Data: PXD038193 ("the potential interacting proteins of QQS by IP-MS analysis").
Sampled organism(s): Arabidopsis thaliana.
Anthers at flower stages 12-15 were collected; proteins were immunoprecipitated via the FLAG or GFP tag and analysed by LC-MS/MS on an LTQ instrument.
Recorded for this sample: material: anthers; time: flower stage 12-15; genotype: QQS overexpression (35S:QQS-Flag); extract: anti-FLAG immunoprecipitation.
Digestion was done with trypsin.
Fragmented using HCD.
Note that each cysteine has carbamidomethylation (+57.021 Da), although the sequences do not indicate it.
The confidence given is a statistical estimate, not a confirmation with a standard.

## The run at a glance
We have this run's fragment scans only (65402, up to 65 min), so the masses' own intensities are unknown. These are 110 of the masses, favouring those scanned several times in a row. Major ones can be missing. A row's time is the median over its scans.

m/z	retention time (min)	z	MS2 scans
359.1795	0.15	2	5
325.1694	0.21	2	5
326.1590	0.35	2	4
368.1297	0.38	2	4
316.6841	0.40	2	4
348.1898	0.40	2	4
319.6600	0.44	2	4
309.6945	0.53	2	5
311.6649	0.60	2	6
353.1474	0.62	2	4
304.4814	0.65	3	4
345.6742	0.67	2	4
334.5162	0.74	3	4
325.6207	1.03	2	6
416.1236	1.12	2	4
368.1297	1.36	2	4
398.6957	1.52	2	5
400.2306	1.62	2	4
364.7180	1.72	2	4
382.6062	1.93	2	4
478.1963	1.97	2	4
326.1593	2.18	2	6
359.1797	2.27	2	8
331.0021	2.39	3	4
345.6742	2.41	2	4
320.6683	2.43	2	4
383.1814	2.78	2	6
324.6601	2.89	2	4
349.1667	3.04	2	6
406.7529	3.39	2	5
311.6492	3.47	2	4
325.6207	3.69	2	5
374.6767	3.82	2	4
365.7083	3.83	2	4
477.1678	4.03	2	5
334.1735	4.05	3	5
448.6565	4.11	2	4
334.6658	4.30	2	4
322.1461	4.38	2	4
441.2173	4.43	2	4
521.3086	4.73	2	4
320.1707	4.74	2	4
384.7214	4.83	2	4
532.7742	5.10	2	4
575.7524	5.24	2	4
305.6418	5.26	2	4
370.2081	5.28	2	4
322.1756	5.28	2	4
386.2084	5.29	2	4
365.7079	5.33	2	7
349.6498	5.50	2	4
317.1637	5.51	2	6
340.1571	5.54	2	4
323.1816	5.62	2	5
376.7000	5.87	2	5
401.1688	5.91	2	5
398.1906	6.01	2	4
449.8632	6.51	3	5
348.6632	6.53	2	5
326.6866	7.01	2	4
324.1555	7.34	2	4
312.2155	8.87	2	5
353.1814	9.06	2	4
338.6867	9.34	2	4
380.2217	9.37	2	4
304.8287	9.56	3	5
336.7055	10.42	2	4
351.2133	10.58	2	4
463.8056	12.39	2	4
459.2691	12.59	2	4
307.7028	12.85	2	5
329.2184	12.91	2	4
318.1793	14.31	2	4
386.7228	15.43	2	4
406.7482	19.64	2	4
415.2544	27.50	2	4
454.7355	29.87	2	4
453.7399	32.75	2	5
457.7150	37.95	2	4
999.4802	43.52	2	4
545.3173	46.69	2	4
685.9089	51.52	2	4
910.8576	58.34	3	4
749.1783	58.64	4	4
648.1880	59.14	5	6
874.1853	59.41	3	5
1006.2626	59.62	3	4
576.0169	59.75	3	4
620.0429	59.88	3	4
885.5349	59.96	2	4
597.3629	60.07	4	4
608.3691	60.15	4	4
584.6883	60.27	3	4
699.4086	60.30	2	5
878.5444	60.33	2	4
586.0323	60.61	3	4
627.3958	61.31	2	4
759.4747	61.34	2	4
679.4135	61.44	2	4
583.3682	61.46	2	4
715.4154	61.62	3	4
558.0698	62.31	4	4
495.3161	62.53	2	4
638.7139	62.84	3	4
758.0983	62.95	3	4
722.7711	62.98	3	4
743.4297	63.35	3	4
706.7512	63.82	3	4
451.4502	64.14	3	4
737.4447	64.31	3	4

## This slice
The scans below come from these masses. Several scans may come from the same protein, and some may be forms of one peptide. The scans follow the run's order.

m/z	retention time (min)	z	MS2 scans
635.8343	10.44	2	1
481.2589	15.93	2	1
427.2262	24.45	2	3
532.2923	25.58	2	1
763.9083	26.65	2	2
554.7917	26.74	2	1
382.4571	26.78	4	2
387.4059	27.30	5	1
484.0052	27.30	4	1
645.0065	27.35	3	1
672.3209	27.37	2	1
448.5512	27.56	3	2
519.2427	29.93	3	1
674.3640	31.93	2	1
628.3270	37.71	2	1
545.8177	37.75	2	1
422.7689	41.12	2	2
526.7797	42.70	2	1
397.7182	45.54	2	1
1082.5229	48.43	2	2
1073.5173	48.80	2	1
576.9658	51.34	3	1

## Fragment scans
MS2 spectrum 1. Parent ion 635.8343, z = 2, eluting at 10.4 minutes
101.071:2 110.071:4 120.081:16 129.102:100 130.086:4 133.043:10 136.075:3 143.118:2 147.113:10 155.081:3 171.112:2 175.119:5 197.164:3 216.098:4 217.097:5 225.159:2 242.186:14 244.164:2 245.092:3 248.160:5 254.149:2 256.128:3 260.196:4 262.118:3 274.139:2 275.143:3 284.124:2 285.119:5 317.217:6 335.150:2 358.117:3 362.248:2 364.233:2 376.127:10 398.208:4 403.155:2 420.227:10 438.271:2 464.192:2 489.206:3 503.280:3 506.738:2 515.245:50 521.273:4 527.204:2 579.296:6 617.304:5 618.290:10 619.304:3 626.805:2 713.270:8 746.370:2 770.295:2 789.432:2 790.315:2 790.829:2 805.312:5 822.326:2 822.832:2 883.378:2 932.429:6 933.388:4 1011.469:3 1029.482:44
First choice: LKPGENEADGLK 99%
Peak identities:
y1-H2O: 129.102
y1-NH3: 130.086
y1: 147.113
b2-NH3: 225.159
b2: 242.186
y2: 260.196
internal PGE: 284.124
y3: 317.217
y5: 503.280
y10++: 515.245
y11++: 579.296
y7: 746.370
y9: 932.429
b10: 1011.469
y10: 1029.482

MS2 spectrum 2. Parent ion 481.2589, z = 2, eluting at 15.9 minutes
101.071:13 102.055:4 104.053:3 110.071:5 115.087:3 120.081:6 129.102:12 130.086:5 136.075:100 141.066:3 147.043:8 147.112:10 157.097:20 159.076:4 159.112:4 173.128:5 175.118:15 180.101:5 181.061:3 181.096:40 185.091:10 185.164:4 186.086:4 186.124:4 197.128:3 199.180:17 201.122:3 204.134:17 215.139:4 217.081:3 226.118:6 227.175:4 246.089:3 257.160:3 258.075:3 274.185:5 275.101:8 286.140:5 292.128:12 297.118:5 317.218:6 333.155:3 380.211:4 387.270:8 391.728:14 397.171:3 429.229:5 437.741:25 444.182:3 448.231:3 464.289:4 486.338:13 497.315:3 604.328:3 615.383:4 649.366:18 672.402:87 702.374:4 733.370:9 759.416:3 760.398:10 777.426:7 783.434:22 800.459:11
First choice: SPQGQFLGK 99%
Peak identities:
Q immonium: 101.071
F immonium: 120.081
y1-H2O: 129.102
y1-NH3: 130.086
y1: 147.112
a2: 157.097
b2: 185.091
y2-H2O: 186.124
y2: 204.134
y3: 317.218
internal GQF: 333.155
y8-NH3++: 429.229
y8++: 437.741
y4: 464.289
y6: 649.366
y7-NH3: 760.398
y7: 777.426

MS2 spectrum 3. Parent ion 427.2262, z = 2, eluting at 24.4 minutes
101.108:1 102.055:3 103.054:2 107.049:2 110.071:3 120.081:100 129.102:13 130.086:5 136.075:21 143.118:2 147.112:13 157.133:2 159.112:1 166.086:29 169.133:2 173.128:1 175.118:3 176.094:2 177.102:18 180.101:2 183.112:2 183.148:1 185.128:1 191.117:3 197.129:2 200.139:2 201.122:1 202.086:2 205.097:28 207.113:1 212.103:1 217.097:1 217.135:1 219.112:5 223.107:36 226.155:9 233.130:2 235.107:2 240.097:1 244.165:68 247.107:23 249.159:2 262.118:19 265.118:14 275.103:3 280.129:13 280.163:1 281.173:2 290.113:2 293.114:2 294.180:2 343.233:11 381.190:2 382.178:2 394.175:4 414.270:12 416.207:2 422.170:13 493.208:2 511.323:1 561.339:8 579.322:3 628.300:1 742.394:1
First choice: EYFAVPK 99%
Peak identities:
K immonium: 101.108
a1: 102.055
F immonium: 120.081
y1-H2O: 129.102
y1-NH3: 130.086
Y immonium: 136.075
y1: 147.112
internal VP-CO: 169.133
internal FA-CO: 191.117
internal VP: 197.129
internal FA: 219.112
y2-H2O: 226.155
y2: 244.165
a2: 265.118
b2-H2O: 275.103
y5++: 281.173
b2: 293.114
y3: 343.233
internal YFA: 382.178
y4: 414.270
b3-H2O: 422.170
b4-H2O: 493.208
y5: 561.339

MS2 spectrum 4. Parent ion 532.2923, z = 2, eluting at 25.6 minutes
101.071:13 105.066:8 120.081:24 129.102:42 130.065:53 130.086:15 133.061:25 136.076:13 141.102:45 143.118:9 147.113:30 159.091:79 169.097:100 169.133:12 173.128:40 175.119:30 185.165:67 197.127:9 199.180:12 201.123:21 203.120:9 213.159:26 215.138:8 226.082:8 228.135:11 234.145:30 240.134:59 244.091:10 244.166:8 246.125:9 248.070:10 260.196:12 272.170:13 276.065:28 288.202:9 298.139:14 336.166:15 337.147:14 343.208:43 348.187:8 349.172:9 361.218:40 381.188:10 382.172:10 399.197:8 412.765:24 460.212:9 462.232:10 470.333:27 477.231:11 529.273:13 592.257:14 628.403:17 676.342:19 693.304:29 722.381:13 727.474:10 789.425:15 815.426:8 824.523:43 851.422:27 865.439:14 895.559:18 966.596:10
First choice: IVEFLNSNK 99%
Peak identities:
F immonium: 120.081
y1-H2O: 129.102
y1-NH3: 130.086
y1: 147.113
a2: 185.165
b2: 213.159
y3: 348.187
y4: 462.232
y6: 722.381
y7: 851.422

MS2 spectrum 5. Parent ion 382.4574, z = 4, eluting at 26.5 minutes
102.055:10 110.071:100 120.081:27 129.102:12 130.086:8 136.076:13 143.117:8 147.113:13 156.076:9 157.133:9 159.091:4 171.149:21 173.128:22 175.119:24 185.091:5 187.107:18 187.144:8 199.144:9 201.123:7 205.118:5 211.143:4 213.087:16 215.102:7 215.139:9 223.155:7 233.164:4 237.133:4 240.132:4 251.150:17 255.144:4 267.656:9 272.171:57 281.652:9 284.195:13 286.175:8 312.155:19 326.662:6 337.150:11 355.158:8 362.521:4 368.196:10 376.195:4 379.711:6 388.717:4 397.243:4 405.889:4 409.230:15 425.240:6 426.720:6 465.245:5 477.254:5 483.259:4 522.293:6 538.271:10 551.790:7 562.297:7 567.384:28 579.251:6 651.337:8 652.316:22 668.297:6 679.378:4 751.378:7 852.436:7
First choice: PDVLHLTVNEHPR 99%
Peak identities:
E immonium: 102.055
H immonium: 110.071
internal TV-CO: 173.128
y1: 175.119
a2: 185.091
internal DV-CO: 187.107
internal LT-CO: 187.144
internal TV: 201.123
y3++: 205.118
b2: 213.087
internal DV: 215.102
internal LT: 215.139
internal LH-CO: 223.155
internal LH: 251.150
y2-NH3: 255.144
y2: 272.171
b5++: 281.652
b3: 312.155
y5++: 326.662
y9+++: 368.196
y6++: 376.195
b7-H2O++: 379.711
b7++: 388.717
a4: 397.243
y10+++: 405.889
y3: 409.230
b4: 425.240
y7++: 426.720
internal DVLH: 465.245
y12+++: 477.254
y8++: 483.259
y4: 538.271
y9++: 551.790
b5: 562.297
y5: 652.316
y6: 751.378
y7: 852.436

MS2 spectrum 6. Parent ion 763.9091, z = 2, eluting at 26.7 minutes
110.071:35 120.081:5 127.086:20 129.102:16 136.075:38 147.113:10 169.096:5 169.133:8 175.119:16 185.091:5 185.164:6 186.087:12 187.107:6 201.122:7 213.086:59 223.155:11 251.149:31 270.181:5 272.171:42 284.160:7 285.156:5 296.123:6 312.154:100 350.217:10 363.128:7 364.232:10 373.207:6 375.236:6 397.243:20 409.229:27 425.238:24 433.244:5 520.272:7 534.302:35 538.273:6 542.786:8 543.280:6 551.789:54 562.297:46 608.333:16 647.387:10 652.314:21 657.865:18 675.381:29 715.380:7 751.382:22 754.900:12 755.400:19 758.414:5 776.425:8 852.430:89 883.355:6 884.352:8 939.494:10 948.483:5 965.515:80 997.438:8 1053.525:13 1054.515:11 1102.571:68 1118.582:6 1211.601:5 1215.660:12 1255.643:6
Same neutral mass as scan 5, at another charge and at about the same time. Shared peaks include that scan's y1, y2, y3, y4, y5, y6, y7 and y9++.
First choice: PDVLHLTVNEHPR 99%
Peak identities:
H immonium: 110.071
y1: 175.119
a2: 185.091
internal TV: 201.122
b2: 213.086
internal LH-CO: 223.155
internal LH: 251.149
y2: 272.171
a3: 284.160
b3: 312.154
internal VLH: 350.217
internal LHL: 364.232
a4: 397.243
y3: 409.229
b4: 425.238
a5: 534.302
y4: 538.273
y9-H2O++: 542.786
y9-NH3++: 543.280
y9++: 551.789
b5: 562.297
y10++: 608.333
a6: 647.387
y5: 652.314
y11++: 657.865
b6: 675.381
y12++: 715.380
y6: 751.382
prec-H2O++: 754.900
prec-H2O++ isotope: 755.400
b7-H2O: 758.414
b7: 776.425
y7: 852.430
y8-NH3: 948.483
y8: 965.515
y9: 1102.571
b10: 1118.582
y10: 1215.660
b11: 1255.643

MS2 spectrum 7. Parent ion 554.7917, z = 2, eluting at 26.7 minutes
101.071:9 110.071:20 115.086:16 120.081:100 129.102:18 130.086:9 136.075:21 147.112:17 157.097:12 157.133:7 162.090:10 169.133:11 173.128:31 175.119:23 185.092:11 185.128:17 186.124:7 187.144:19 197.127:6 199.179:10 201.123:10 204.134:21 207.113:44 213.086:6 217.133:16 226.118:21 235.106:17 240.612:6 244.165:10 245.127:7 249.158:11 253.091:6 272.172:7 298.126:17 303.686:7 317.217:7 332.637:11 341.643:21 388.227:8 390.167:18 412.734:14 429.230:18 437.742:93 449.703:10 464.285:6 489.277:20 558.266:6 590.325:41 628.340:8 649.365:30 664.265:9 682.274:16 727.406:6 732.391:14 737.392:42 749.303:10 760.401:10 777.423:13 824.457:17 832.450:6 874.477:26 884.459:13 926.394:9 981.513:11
Against scan 2, this peptide measures about 147.07 Da heavier. Shared peaks include scan 2's y1, y2, y3, y4, y6, y7 and y8++.
First choice: FSPQGQFLGK 99%
Peak identities:
Q immonium: 101.071
F immonium: 120.081
y1-H2O: 129.102
y1-NH3: 130.086
y1: 147.112
y2-H2O: 186.124
y2: 204.134
a2: 207.113
b2: 235.106
y3: 317.217
y8-NH3++: 429.230
y8++: 437.742
y4: 464.285
internal PQGQF: 558.266
y6: 649.365
y7-NH3: 760.401
y7: 777.423
y8: 874.477

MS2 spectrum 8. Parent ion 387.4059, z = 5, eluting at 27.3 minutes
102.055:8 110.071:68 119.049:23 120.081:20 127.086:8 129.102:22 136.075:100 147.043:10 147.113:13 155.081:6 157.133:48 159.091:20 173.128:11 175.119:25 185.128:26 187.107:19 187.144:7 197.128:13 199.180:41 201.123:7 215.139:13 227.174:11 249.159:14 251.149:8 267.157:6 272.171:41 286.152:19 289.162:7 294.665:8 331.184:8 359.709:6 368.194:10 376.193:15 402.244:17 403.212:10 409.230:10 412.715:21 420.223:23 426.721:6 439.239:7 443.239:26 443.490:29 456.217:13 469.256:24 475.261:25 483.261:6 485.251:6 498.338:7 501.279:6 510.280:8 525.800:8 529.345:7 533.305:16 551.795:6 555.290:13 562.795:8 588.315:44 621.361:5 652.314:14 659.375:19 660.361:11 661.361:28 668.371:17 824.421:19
Relative to scan 6, the neutral mass is about 406.19 Da heavier. Shared peaks include scan 6's y1, y2, y3, y5 and y9++.
First choice: YSRPDVLHLTVNEHPR 90%
Peak identities:
E immonium: 102.055
H immonium: 110.071
Y immonium: 136.075
y1: 175.119
y2: 272.171
y9+++: 368.194
y6++: 376.193
y3: 409.230
y7++: 426.721
internal SRPD: 456.217
y8++: 483.261
y9++: 551.795
y5: 652.314

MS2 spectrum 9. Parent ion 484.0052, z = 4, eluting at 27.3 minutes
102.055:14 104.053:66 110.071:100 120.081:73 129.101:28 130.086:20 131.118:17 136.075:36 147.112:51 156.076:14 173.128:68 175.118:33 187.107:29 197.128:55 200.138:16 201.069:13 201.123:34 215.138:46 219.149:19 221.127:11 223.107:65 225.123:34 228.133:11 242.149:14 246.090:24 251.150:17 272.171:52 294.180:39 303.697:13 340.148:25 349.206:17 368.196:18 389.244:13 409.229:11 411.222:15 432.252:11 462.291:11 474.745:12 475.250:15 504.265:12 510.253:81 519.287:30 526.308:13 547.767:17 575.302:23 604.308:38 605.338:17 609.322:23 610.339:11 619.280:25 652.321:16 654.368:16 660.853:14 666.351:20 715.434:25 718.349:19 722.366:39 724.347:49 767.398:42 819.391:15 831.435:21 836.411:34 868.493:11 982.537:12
Same neutral mass as scan 8, in a different charge state and at about the same time. The peaks in common include that scan's y1, y2, y3, y5 and y9+++.
First choice: YSRPDVLHLTVNEHPR 90%
Peak identities:
E immonium: 102.055
H immonium: 110.071
Y immonium: 136.075
y1: 175.118
a2: 223.107
y2: 272.171
y9+++: 368.196
y3: 409.229
y8-NH3++: 474.745
b5: 619.280
y5: 652.321
b6: 718.349
b7: 831.435

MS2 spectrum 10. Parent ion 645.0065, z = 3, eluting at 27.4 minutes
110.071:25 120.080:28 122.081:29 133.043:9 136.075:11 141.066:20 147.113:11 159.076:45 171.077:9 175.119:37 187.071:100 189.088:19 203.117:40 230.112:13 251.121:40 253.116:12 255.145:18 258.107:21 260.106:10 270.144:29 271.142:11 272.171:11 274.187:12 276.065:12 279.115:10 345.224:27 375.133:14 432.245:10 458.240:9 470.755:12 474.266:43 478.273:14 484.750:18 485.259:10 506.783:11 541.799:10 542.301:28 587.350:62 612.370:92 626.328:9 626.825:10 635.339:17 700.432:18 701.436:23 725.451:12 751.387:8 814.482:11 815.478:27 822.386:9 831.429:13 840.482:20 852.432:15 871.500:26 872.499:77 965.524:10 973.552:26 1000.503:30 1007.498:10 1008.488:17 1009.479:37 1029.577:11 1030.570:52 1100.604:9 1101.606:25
The same neutral mass as scan 9, in a different charge state and at about the same time. Recurring here: that scan's b7, y1 and y2.
First choice: YSRPDVLHLTVNEHPR 80%
Peak identities:
H immonium: 110.071
Y immonium: 136.075
y1: 175.119
y2-NH3: 255.145
y2: 272.171
b8++: 484.750
y6: 751.387
b7: 831.429
y7: 852.432
y8: 965.524

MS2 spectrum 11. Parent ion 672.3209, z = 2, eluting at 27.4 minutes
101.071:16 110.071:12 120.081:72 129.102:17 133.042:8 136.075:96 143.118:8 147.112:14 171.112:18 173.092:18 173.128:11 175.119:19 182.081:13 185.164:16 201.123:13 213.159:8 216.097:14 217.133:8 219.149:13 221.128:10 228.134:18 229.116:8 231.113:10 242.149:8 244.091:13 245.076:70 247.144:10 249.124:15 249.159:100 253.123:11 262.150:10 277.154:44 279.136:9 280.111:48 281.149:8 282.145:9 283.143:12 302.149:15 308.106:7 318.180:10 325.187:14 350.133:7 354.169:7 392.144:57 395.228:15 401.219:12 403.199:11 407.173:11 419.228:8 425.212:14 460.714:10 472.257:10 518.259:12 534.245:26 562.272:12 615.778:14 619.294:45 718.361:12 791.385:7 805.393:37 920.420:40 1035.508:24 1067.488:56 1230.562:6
First choice: LYFDSVGHYSR 99%
Peak identities:
H immonium: 110.071
F immonium: 120.081
Y immonium: 136.075
y1: 175.119
a2: 249.159
y2: 262.150
b2: 277.154
internal FDS: 350.133
y7++: 403.199
y3: 425.212
y8++: 460.714
y9++: 534.245
y4: 562.272
y10++: 615.778
y5: 619.294
y6: 718.361
y7: 805.393
y8: 920.420
y9: 1067.488

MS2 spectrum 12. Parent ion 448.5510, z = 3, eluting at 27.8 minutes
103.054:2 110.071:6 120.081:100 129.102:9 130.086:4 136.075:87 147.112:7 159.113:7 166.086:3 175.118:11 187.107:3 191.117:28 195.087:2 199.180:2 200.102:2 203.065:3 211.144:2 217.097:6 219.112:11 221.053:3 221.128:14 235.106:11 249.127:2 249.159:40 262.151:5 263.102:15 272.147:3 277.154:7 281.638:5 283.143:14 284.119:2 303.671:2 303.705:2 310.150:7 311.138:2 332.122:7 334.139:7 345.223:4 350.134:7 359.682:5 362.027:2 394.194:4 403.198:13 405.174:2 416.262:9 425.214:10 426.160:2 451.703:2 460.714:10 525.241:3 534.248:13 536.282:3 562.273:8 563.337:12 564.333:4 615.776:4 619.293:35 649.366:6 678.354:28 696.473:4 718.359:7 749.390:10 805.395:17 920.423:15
The same neutral mass as scan 11, at another charge and at about the same time. Recurring here: scan 11's y5, y6, y7, y7++, y8, y8++, y9++ and y10++.
First choice: LYFDSVGHYSR 99%
Peak identities:
H immonium: 110.071
F immonium: 120.081
Y immonium: 136.075
internal SV-CO: 159.113
y1: 175.118
internal SV: 187.107
internal GH: 195.087
internal DS: 203.065
internal FD-CO: 235.106
a2: 249.159
y2: 262.151
internal FD: 263.102
b2: 277.154
y4++: 281.638
internal YF-CO: 283.143
y5++: 310.150
internal YF: 311.138
internal FDS-H2O: 332.122
internal FDS: 350.134
y6++: 359.682
y7-H2O++: 394.194
y7++: 403.198
y3: 425.214
y8-H2O++: 451.703
y8++: 460.714
y9-H2O++: 525.241
y9++: 534.248
y4: 562.273
y10++: 615.776
y5: 619.293
y6: 718.359
y7: 805.395
y8: 920.423

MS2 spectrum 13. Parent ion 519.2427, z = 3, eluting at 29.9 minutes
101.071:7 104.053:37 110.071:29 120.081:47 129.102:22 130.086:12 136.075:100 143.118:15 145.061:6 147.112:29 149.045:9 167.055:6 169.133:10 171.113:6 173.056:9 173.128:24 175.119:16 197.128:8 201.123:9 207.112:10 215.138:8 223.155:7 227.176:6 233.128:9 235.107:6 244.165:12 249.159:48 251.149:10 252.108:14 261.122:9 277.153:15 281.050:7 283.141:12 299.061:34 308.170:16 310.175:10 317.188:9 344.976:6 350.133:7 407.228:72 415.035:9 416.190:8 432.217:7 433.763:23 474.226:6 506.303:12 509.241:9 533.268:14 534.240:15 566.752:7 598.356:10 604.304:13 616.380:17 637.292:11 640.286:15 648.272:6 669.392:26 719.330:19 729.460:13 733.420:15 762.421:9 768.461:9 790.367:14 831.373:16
Relative to scan 12, the neutral mass is about 212.08 Da heavier. Recurring here: that scan's b2. Shifted by that mass, divided by the ion's charge: scan 12's y2 to 474.226 (y4 here), y3 to 637.292 (y5 here), y5 to 831.373 (y7 here), y5++ to 416.190 (y7++ here), y7++ to 509.241 (y9++ here).
First choice: LYFDSVGHYSRPD 85%
Peak identities:
H immonium: 110.071
F immonium: 120.081
Y immonium: 136.075
a2: 249.159
b2: 277.153
internal FDS: 350.133
y7++: 416.190
y4: 474.226
y9++: 509.241
y10++: 566.752
y5: 637.292
y11++: 640.286
y7: 831.373

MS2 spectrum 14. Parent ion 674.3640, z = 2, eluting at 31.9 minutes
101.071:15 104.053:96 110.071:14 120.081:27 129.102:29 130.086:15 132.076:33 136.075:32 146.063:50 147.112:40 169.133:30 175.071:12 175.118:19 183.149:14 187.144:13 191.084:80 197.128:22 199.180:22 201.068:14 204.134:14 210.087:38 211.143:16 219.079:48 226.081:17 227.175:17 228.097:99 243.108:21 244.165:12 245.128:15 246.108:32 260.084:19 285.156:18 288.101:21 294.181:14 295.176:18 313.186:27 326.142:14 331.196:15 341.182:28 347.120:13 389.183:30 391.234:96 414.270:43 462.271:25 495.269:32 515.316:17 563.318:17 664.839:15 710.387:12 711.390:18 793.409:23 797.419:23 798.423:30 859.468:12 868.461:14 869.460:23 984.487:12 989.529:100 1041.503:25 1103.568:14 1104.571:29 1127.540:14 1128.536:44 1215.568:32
First choice: GSTIPVYDTPIGK 99%
Peak identities:
y1-H2O: 129.102
y1-NH3: 130.086
Y immonium: 136.075
y1: 147.112
y2: 204.134
b3-H2O: 228.097
b3: 246.108
b4-H2O: 341.182
y4: 414.270
y9++: 495.269
y5: 515.316
y7: 793.409
y9: 989.529

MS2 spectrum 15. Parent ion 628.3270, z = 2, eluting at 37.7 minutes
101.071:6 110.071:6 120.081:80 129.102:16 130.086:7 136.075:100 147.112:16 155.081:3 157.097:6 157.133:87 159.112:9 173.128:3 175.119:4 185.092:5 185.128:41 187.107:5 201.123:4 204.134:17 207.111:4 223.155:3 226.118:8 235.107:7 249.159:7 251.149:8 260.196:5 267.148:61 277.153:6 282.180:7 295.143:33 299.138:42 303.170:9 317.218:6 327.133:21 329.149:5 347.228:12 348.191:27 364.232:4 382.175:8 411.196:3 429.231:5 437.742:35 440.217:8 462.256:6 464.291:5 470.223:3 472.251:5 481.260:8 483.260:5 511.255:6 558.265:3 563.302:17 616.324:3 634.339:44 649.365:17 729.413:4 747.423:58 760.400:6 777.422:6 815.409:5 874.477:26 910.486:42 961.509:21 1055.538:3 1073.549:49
Relative to scan 7, the neutral mass is about 147.07 Da heavier. Recurring here: that scan's y1, y2, y3, y6, y7, y8 and y8++. Shifted by that mass: that scan's b2 to 382.175 (b3 here).
First choice: FFSPQGQFLGK 99%
Peak identities:
Q immonium: 101.071
F immonium: 120.081
y1-H2O: 129.102
y1-NH3: 130.086
y1: 147.112
y2-NH3: 187.107
y2: 204.134
a2: 267.148
b2: 295.143
y3: 317.218
b3: 382.175
internal PQGQ: 411.196
y8-NH3++: 429.231
y8++: 437.742
y9-H2O++: 472.251
y9++: 481.260
internal PQGQF: 558.265
y6: 649.365
y7-NH3: 760.400
y7: 777.422
y8: 874.477
y9: 961.509

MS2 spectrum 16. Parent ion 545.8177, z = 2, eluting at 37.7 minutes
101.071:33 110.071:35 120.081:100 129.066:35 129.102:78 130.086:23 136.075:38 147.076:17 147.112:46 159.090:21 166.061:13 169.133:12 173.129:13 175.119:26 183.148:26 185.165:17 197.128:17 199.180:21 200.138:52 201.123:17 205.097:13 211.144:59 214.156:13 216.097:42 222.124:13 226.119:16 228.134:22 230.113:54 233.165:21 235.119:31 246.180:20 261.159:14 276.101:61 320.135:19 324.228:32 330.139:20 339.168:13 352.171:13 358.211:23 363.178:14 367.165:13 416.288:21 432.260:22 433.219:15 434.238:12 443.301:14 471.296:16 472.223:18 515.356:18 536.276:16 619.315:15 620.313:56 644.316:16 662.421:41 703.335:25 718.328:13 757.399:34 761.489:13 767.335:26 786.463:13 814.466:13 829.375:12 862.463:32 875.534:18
First choice: TNNVFVGLVK 99%
Peak identities:
F immonium: 120.081
y1-H2O: 129.102
y1-NH3: 130.086
y1: 147.112
b2: 216.097
y2: 246.180
b3: 330.139
y4: 416.288
y5: 515.356
y6: 662.421
y7: 761.489
y8: 875.534

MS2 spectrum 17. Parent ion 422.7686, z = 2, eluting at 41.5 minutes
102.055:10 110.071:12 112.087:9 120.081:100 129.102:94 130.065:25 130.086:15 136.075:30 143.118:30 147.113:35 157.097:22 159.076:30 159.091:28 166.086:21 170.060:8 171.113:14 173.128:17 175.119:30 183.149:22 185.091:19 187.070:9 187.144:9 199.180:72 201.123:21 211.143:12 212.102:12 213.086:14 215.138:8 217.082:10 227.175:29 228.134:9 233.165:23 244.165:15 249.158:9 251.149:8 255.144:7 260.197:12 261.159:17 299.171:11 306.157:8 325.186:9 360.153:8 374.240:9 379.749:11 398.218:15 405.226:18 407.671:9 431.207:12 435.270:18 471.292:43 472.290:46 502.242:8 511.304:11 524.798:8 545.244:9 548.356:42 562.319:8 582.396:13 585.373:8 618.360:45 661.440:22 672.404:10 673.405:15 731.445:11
First choice: LLFPNLK 99%
Peak identities:
F immonium: 120.081
y1-H2O: 129.102
y1-NH3: 130.086
y1: 147.113
a2: 199.180
b2: 227.175
y2: 260.197
internal PNL: 325.186
b3: 374.240
b4: 471.292
y5: 618.360
y6: 731.445

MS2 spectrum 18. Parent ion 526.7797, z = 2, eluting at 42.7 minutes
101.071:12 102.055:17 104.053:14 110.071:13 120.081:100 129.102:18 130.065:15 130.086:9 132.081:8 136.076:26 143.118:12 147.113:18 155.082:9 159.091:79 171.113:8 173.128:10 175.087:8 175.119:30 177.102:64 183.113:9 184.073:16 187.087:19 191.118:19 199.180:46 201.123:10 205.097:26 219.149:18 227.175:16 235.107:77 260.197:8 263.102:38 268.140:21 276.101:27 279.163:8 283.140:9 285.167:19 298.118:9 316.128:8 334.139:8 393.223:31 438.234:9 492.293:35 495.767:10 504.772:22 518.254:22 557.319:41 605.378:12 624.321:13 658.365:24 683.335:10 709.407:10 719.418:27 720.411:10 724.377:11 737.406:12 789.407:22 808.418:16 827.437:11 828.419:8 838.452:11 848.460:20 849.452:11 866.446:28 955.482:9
First choice: GFENLVFAR 99%
Peak identities:
E immonium: 102.055
F immonium: 120.081
y1: 175.119
a2: 177.102
b2-H2O: 187.087
b2: 205.097
b3-H2O: 316.128
b3: 334.139
y3: 393.223
y4: 492.293
y5: 605.378
y6: 719.418
y7: 848.460

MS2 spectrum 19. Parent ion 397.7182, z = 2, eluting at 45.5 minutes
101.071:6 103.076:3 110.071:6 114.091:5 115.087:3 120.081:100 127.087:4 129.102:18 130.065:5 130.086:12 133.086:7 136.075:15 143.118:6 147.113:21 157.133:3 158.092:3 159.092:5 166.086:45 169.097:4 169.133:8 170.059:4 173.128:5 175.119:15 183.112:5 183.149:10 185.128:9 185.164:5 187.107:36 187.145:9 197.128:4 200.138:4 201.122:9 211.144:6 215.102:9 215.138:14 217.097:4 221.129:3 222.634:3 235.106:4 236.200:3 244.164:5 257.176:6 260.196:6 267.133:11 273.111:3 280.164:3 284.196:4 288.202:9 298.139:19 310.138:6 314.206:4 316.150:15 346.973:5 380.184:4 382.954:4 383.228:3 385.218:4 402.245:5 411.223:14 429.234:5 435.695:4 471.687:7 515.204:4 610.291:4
First choice: none found

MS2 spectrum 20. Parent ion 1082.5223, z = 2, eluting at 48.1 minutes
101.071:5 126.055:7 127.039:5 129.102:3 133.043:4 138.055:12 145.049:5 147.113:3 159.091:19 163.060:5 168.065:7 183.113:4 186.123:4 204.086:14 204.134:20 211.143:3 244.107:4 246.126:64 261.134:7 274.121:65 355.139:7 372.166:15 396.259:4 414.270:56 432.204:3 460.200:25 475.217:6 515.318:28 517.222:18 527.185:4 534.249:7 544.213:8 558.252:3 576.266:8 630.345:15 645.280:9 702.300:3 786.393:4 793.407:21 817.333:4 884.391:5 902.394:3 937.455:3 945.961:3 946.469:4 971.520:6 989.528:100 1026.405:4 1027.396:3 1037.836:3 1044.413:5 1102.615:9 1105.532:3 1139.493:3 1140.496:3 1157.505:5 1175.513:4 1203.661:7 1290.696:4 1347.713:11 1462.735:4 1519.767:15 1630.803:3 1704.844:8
Relative to scan 14, the neutral mass is about 816.32 Da heavier. The peaks in common include scan 14's y1, y2, y4, y5, y7 and y9.
First choice: CIWGQGDGSTIPVYDTPIGK 99%
Peak identities:
Q immonium: 101.071
y1-H2O: 129.102
a1: 133.043
y1: 147.113
W immonium: 159.091
y2-H2O: 186.123
y2: 204.134
internal IP: 211.143
internal WG: 244.107
a2: 246.126
b2: 274.121
internal WGQ: 372.166
y4-H2O: 396.259
y4: 414.270
a3: 432.204
b3: 460.200
internal PVYD: 475.217
y5: 515.318
b4: 517.222
internal PVYDT: 576.266
y6: 630.345
b5: 645.280
b6: 702.300
y7: 793.407
b7: 817.333
y18-NH3++: 937.455
y18++: 945.961
y18++ isotope: 946.469
y9-H2O: 971.520
y9: 989.528
b10-H2O: 1044.413
y10: 1102.615
b11-H2O: 1157.505
b11: 1175.513
y11: 1203.661
y12: 1290.696
y13: 1347.713
y14: 1462.735
y15: 1519.767
y16-NH3: 1630.803
y17: 1704.844

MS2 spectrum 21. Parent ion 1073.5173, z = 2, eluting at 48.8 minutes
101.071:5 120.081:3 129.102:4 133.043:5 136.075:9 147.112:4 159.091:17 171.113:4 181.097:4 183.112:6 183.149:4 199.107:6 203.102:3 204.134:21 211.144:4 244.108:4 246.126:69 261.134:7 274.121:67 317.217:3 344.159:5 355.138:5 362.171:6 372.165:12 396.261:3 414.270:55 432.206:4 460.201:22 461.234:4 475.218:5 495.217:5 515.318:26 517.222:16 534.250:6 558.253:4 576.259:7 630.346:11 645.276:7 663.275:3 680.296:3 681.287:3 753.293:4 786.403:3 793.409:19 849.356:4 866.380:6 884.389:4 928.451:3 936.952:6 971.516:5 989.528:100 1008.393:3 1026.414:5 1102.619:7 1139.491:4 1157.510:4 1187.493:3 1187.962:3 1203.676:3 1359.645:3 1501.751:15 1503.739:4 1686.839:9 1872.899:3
Compared with scan 20, this peptide measures about 18.01 Da lighter. The peaks in common include that scan's y1, y2, y4, y5, y6, y7, y9 and y10. Moved by the same mass, divided by the ion's charge: scan 20's b11 to 1157.510, y15 to 1501.751, y17 to 1686.839, y18++ to 936.952.
First choice: CIWGQGD[-18.0106]GSTIPVYDTPIGK 60%; else CIWGQGDGS[-18.0106]TIPVYDTPIGK 20%; else CIWGQGDGST[-18.0106]IPVYDTPIGK 5%
Peak identities (top candidate):
Q immonium: 101.071
y1-H2O: 129.102
a1: 133.043
Y immonium: 136.075
y1: 147.112
W immonium: 159.091
internal IG: 171.113
internal TP-H2O: 181.097
internal IP-CO: 183.149
internal TP: 199.107
y2: 204.134
internal IP: 211.144
internal WG: 244.108
a2: 246.126
b2: 274.121
y3: 317.217
internal WGQ: 372.165
y4-H2O: 396.261
y4: 414.270
a3: 432.206
b3: 460.201
internal PVYD: 475.218
y5: 515.318
b4: 517.222
y6: 630.346
b5: 645.276
y7: 793.409
y18-NH3++: 928.451
y18++: 936.952
y9-H2O: 971.516
y9: 989.528
b10-H2O: 1026.414
y10: 1102.619
b11-H2O: 1139.491
b11: 1157.510
y15: 1501.751
y17: 1686.839
y18: 1872.899

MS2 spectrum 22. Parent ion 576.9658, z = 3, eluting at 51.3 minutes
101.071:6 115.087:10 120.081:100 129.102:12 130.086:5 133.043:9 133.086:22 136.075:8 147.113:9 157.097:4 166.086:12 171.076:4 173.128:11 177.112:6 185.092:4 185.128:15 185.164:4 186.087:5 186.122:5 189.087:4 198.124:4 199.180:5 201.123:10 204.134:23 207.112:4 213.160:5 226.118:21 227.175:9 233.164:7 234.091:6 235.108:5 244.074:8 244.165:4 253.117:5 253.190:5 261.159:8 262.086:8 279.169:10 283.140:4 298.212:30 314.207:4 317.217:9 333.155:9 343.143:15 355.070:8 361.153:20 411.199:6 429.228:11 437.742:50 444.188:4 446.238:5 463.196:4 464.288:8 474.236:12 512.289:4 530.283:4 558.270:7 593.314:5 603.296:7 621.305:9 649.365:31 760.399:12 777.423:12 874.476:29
Compared with scan 15, the neutral mass is about 473.24 Da heavier. The peaks in common include scan 15's y1, y2, y3, y6, y7, y8 and y8++.
First choice: CTVLFFSPQGQFLGK 99%
Peak identities:
Q immonium: 101.071
F immonium: 120.081
y1-H2O: 129.102
y1-NH3: 130.086
a1: 133.043
y1: 147.113
internal SP-CO: 157.097
internal TV-CO: 173.128
internal SP: 185.092
internal VL-CO: 185.164
internal QG: 186.087
y2-H2O: 186.122
internal PQ-CO: 198.124
internal TV: 201.123
y2: 204.134
internal FS-CO: 207.112
internal VL: 213.160
internal PQ: 226.118
internal LF-CO: 233.164
a2: 234.091
internal FS: 235.108
b2-H2O: 244.074
internal LF: 261.159
b2: 262.086
internal PQG: 283.140
internal TVL: 314.207
y3: 317.217
a3: 333.155
b3-H2O: 343.143
b3: 361.153
internal PQGQ: 411.199
y8-NH3++: 429.228
y8++: 437.742
internal GQFL: 446.238
y4: 464.288
b4: 474.236
internal PQGQF: 558.270
a5: 593.314
b5-H2O: 603.296
b5: 621.305
y6: 649.365
y7-NH3: 760.399
y7: 777.423
y8: 874.476

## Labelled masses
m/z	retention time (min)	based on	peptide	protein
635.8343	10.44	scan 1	LKPGENEADGLK	CFIS2
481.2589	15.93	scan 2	SPQGQFLGK	NIT1 (or a close relative)
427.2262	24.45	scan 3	EYFAVPK	CFIS2
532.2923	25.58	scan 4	IVEFLNSNK	PDIL1-6
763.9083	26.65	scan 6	PDVLHLTVNEHPR	NIT1
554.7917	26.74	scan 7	FSPQGQFLGK	NIT1 (or a close relative)
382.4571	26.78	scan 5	PDVLHLTVNEHPR	NIT1
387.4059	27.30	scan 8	YSRPDVLHLTVNEHPR	NIT1
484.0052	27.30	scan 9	YSRPDVLHLTVNEHPR	NIT1
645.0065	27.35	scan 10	YSRPDVLHLTVNEHPR (uncertain)	NIT1, if the peptide is right
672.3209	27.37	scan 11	LYFDSVGHYSR	NIT1 (or a close relative)
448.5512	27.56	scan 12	LYFDSVGHYSR	NIT1 (or a close relative)
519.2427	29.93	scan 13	LYFDSVGHYSRPD	NIT1 (or a close relative)
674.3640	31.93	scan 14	GSTIPVYDTPIGK	NIT1 (or a close relative)
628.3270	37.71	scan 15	FFSPQGQFLGK	NIT1 (or a close relative)
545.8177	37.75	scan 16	TNNVFVGLVK	PDIL1-6
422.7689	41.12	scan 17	LLFPNLK	PDIL1-6
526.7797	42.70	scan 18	GFENLVFAR	PDIL1-6 (or a close relative)
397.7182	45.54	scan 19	not assigned	-
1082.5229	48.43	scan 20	CIWGQGDGSTIPVYDTPIGK	NIT1 (or a close relative)
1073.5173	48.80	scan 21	CIWGQGD[-18.0106]GSTIPVYDTPIGK (site uncertain)	NIT1 (or a close relative)
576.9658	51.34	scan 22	CTVLFFSPQGQFLGK	NIT1

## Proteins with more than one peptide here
- Scans 1 and 3: 2 peptides of Pre-mRNA cleavage factor Im 25 kDa subunit 2 (CFIS2, Q8GXS3). These scans cover residues 81-92 and 154-160 of its 200 residues.
- Scans 2, 5, 6, 7, 8, 9, 11, 12, 13, 14, 15, 20, 21 and 22: 10 peptides of Nitrilase 1 (NIT1, P32961). These scans cover residues 135-149, 161-180 and 305-328 of its 346 residues. 7 of the peptides could also come from a close relative. Scan 10 may belong here too.
- Scans 4, 16, 17 and 18: 4 peptides of Protein disulfide isomerase-like 1-6 (PDIL1-6, Q66GQ3). These scans cover residues 244-260, 278-286 and 465-473 of its 534 residues. 1 of the peptides could also come from a close relative.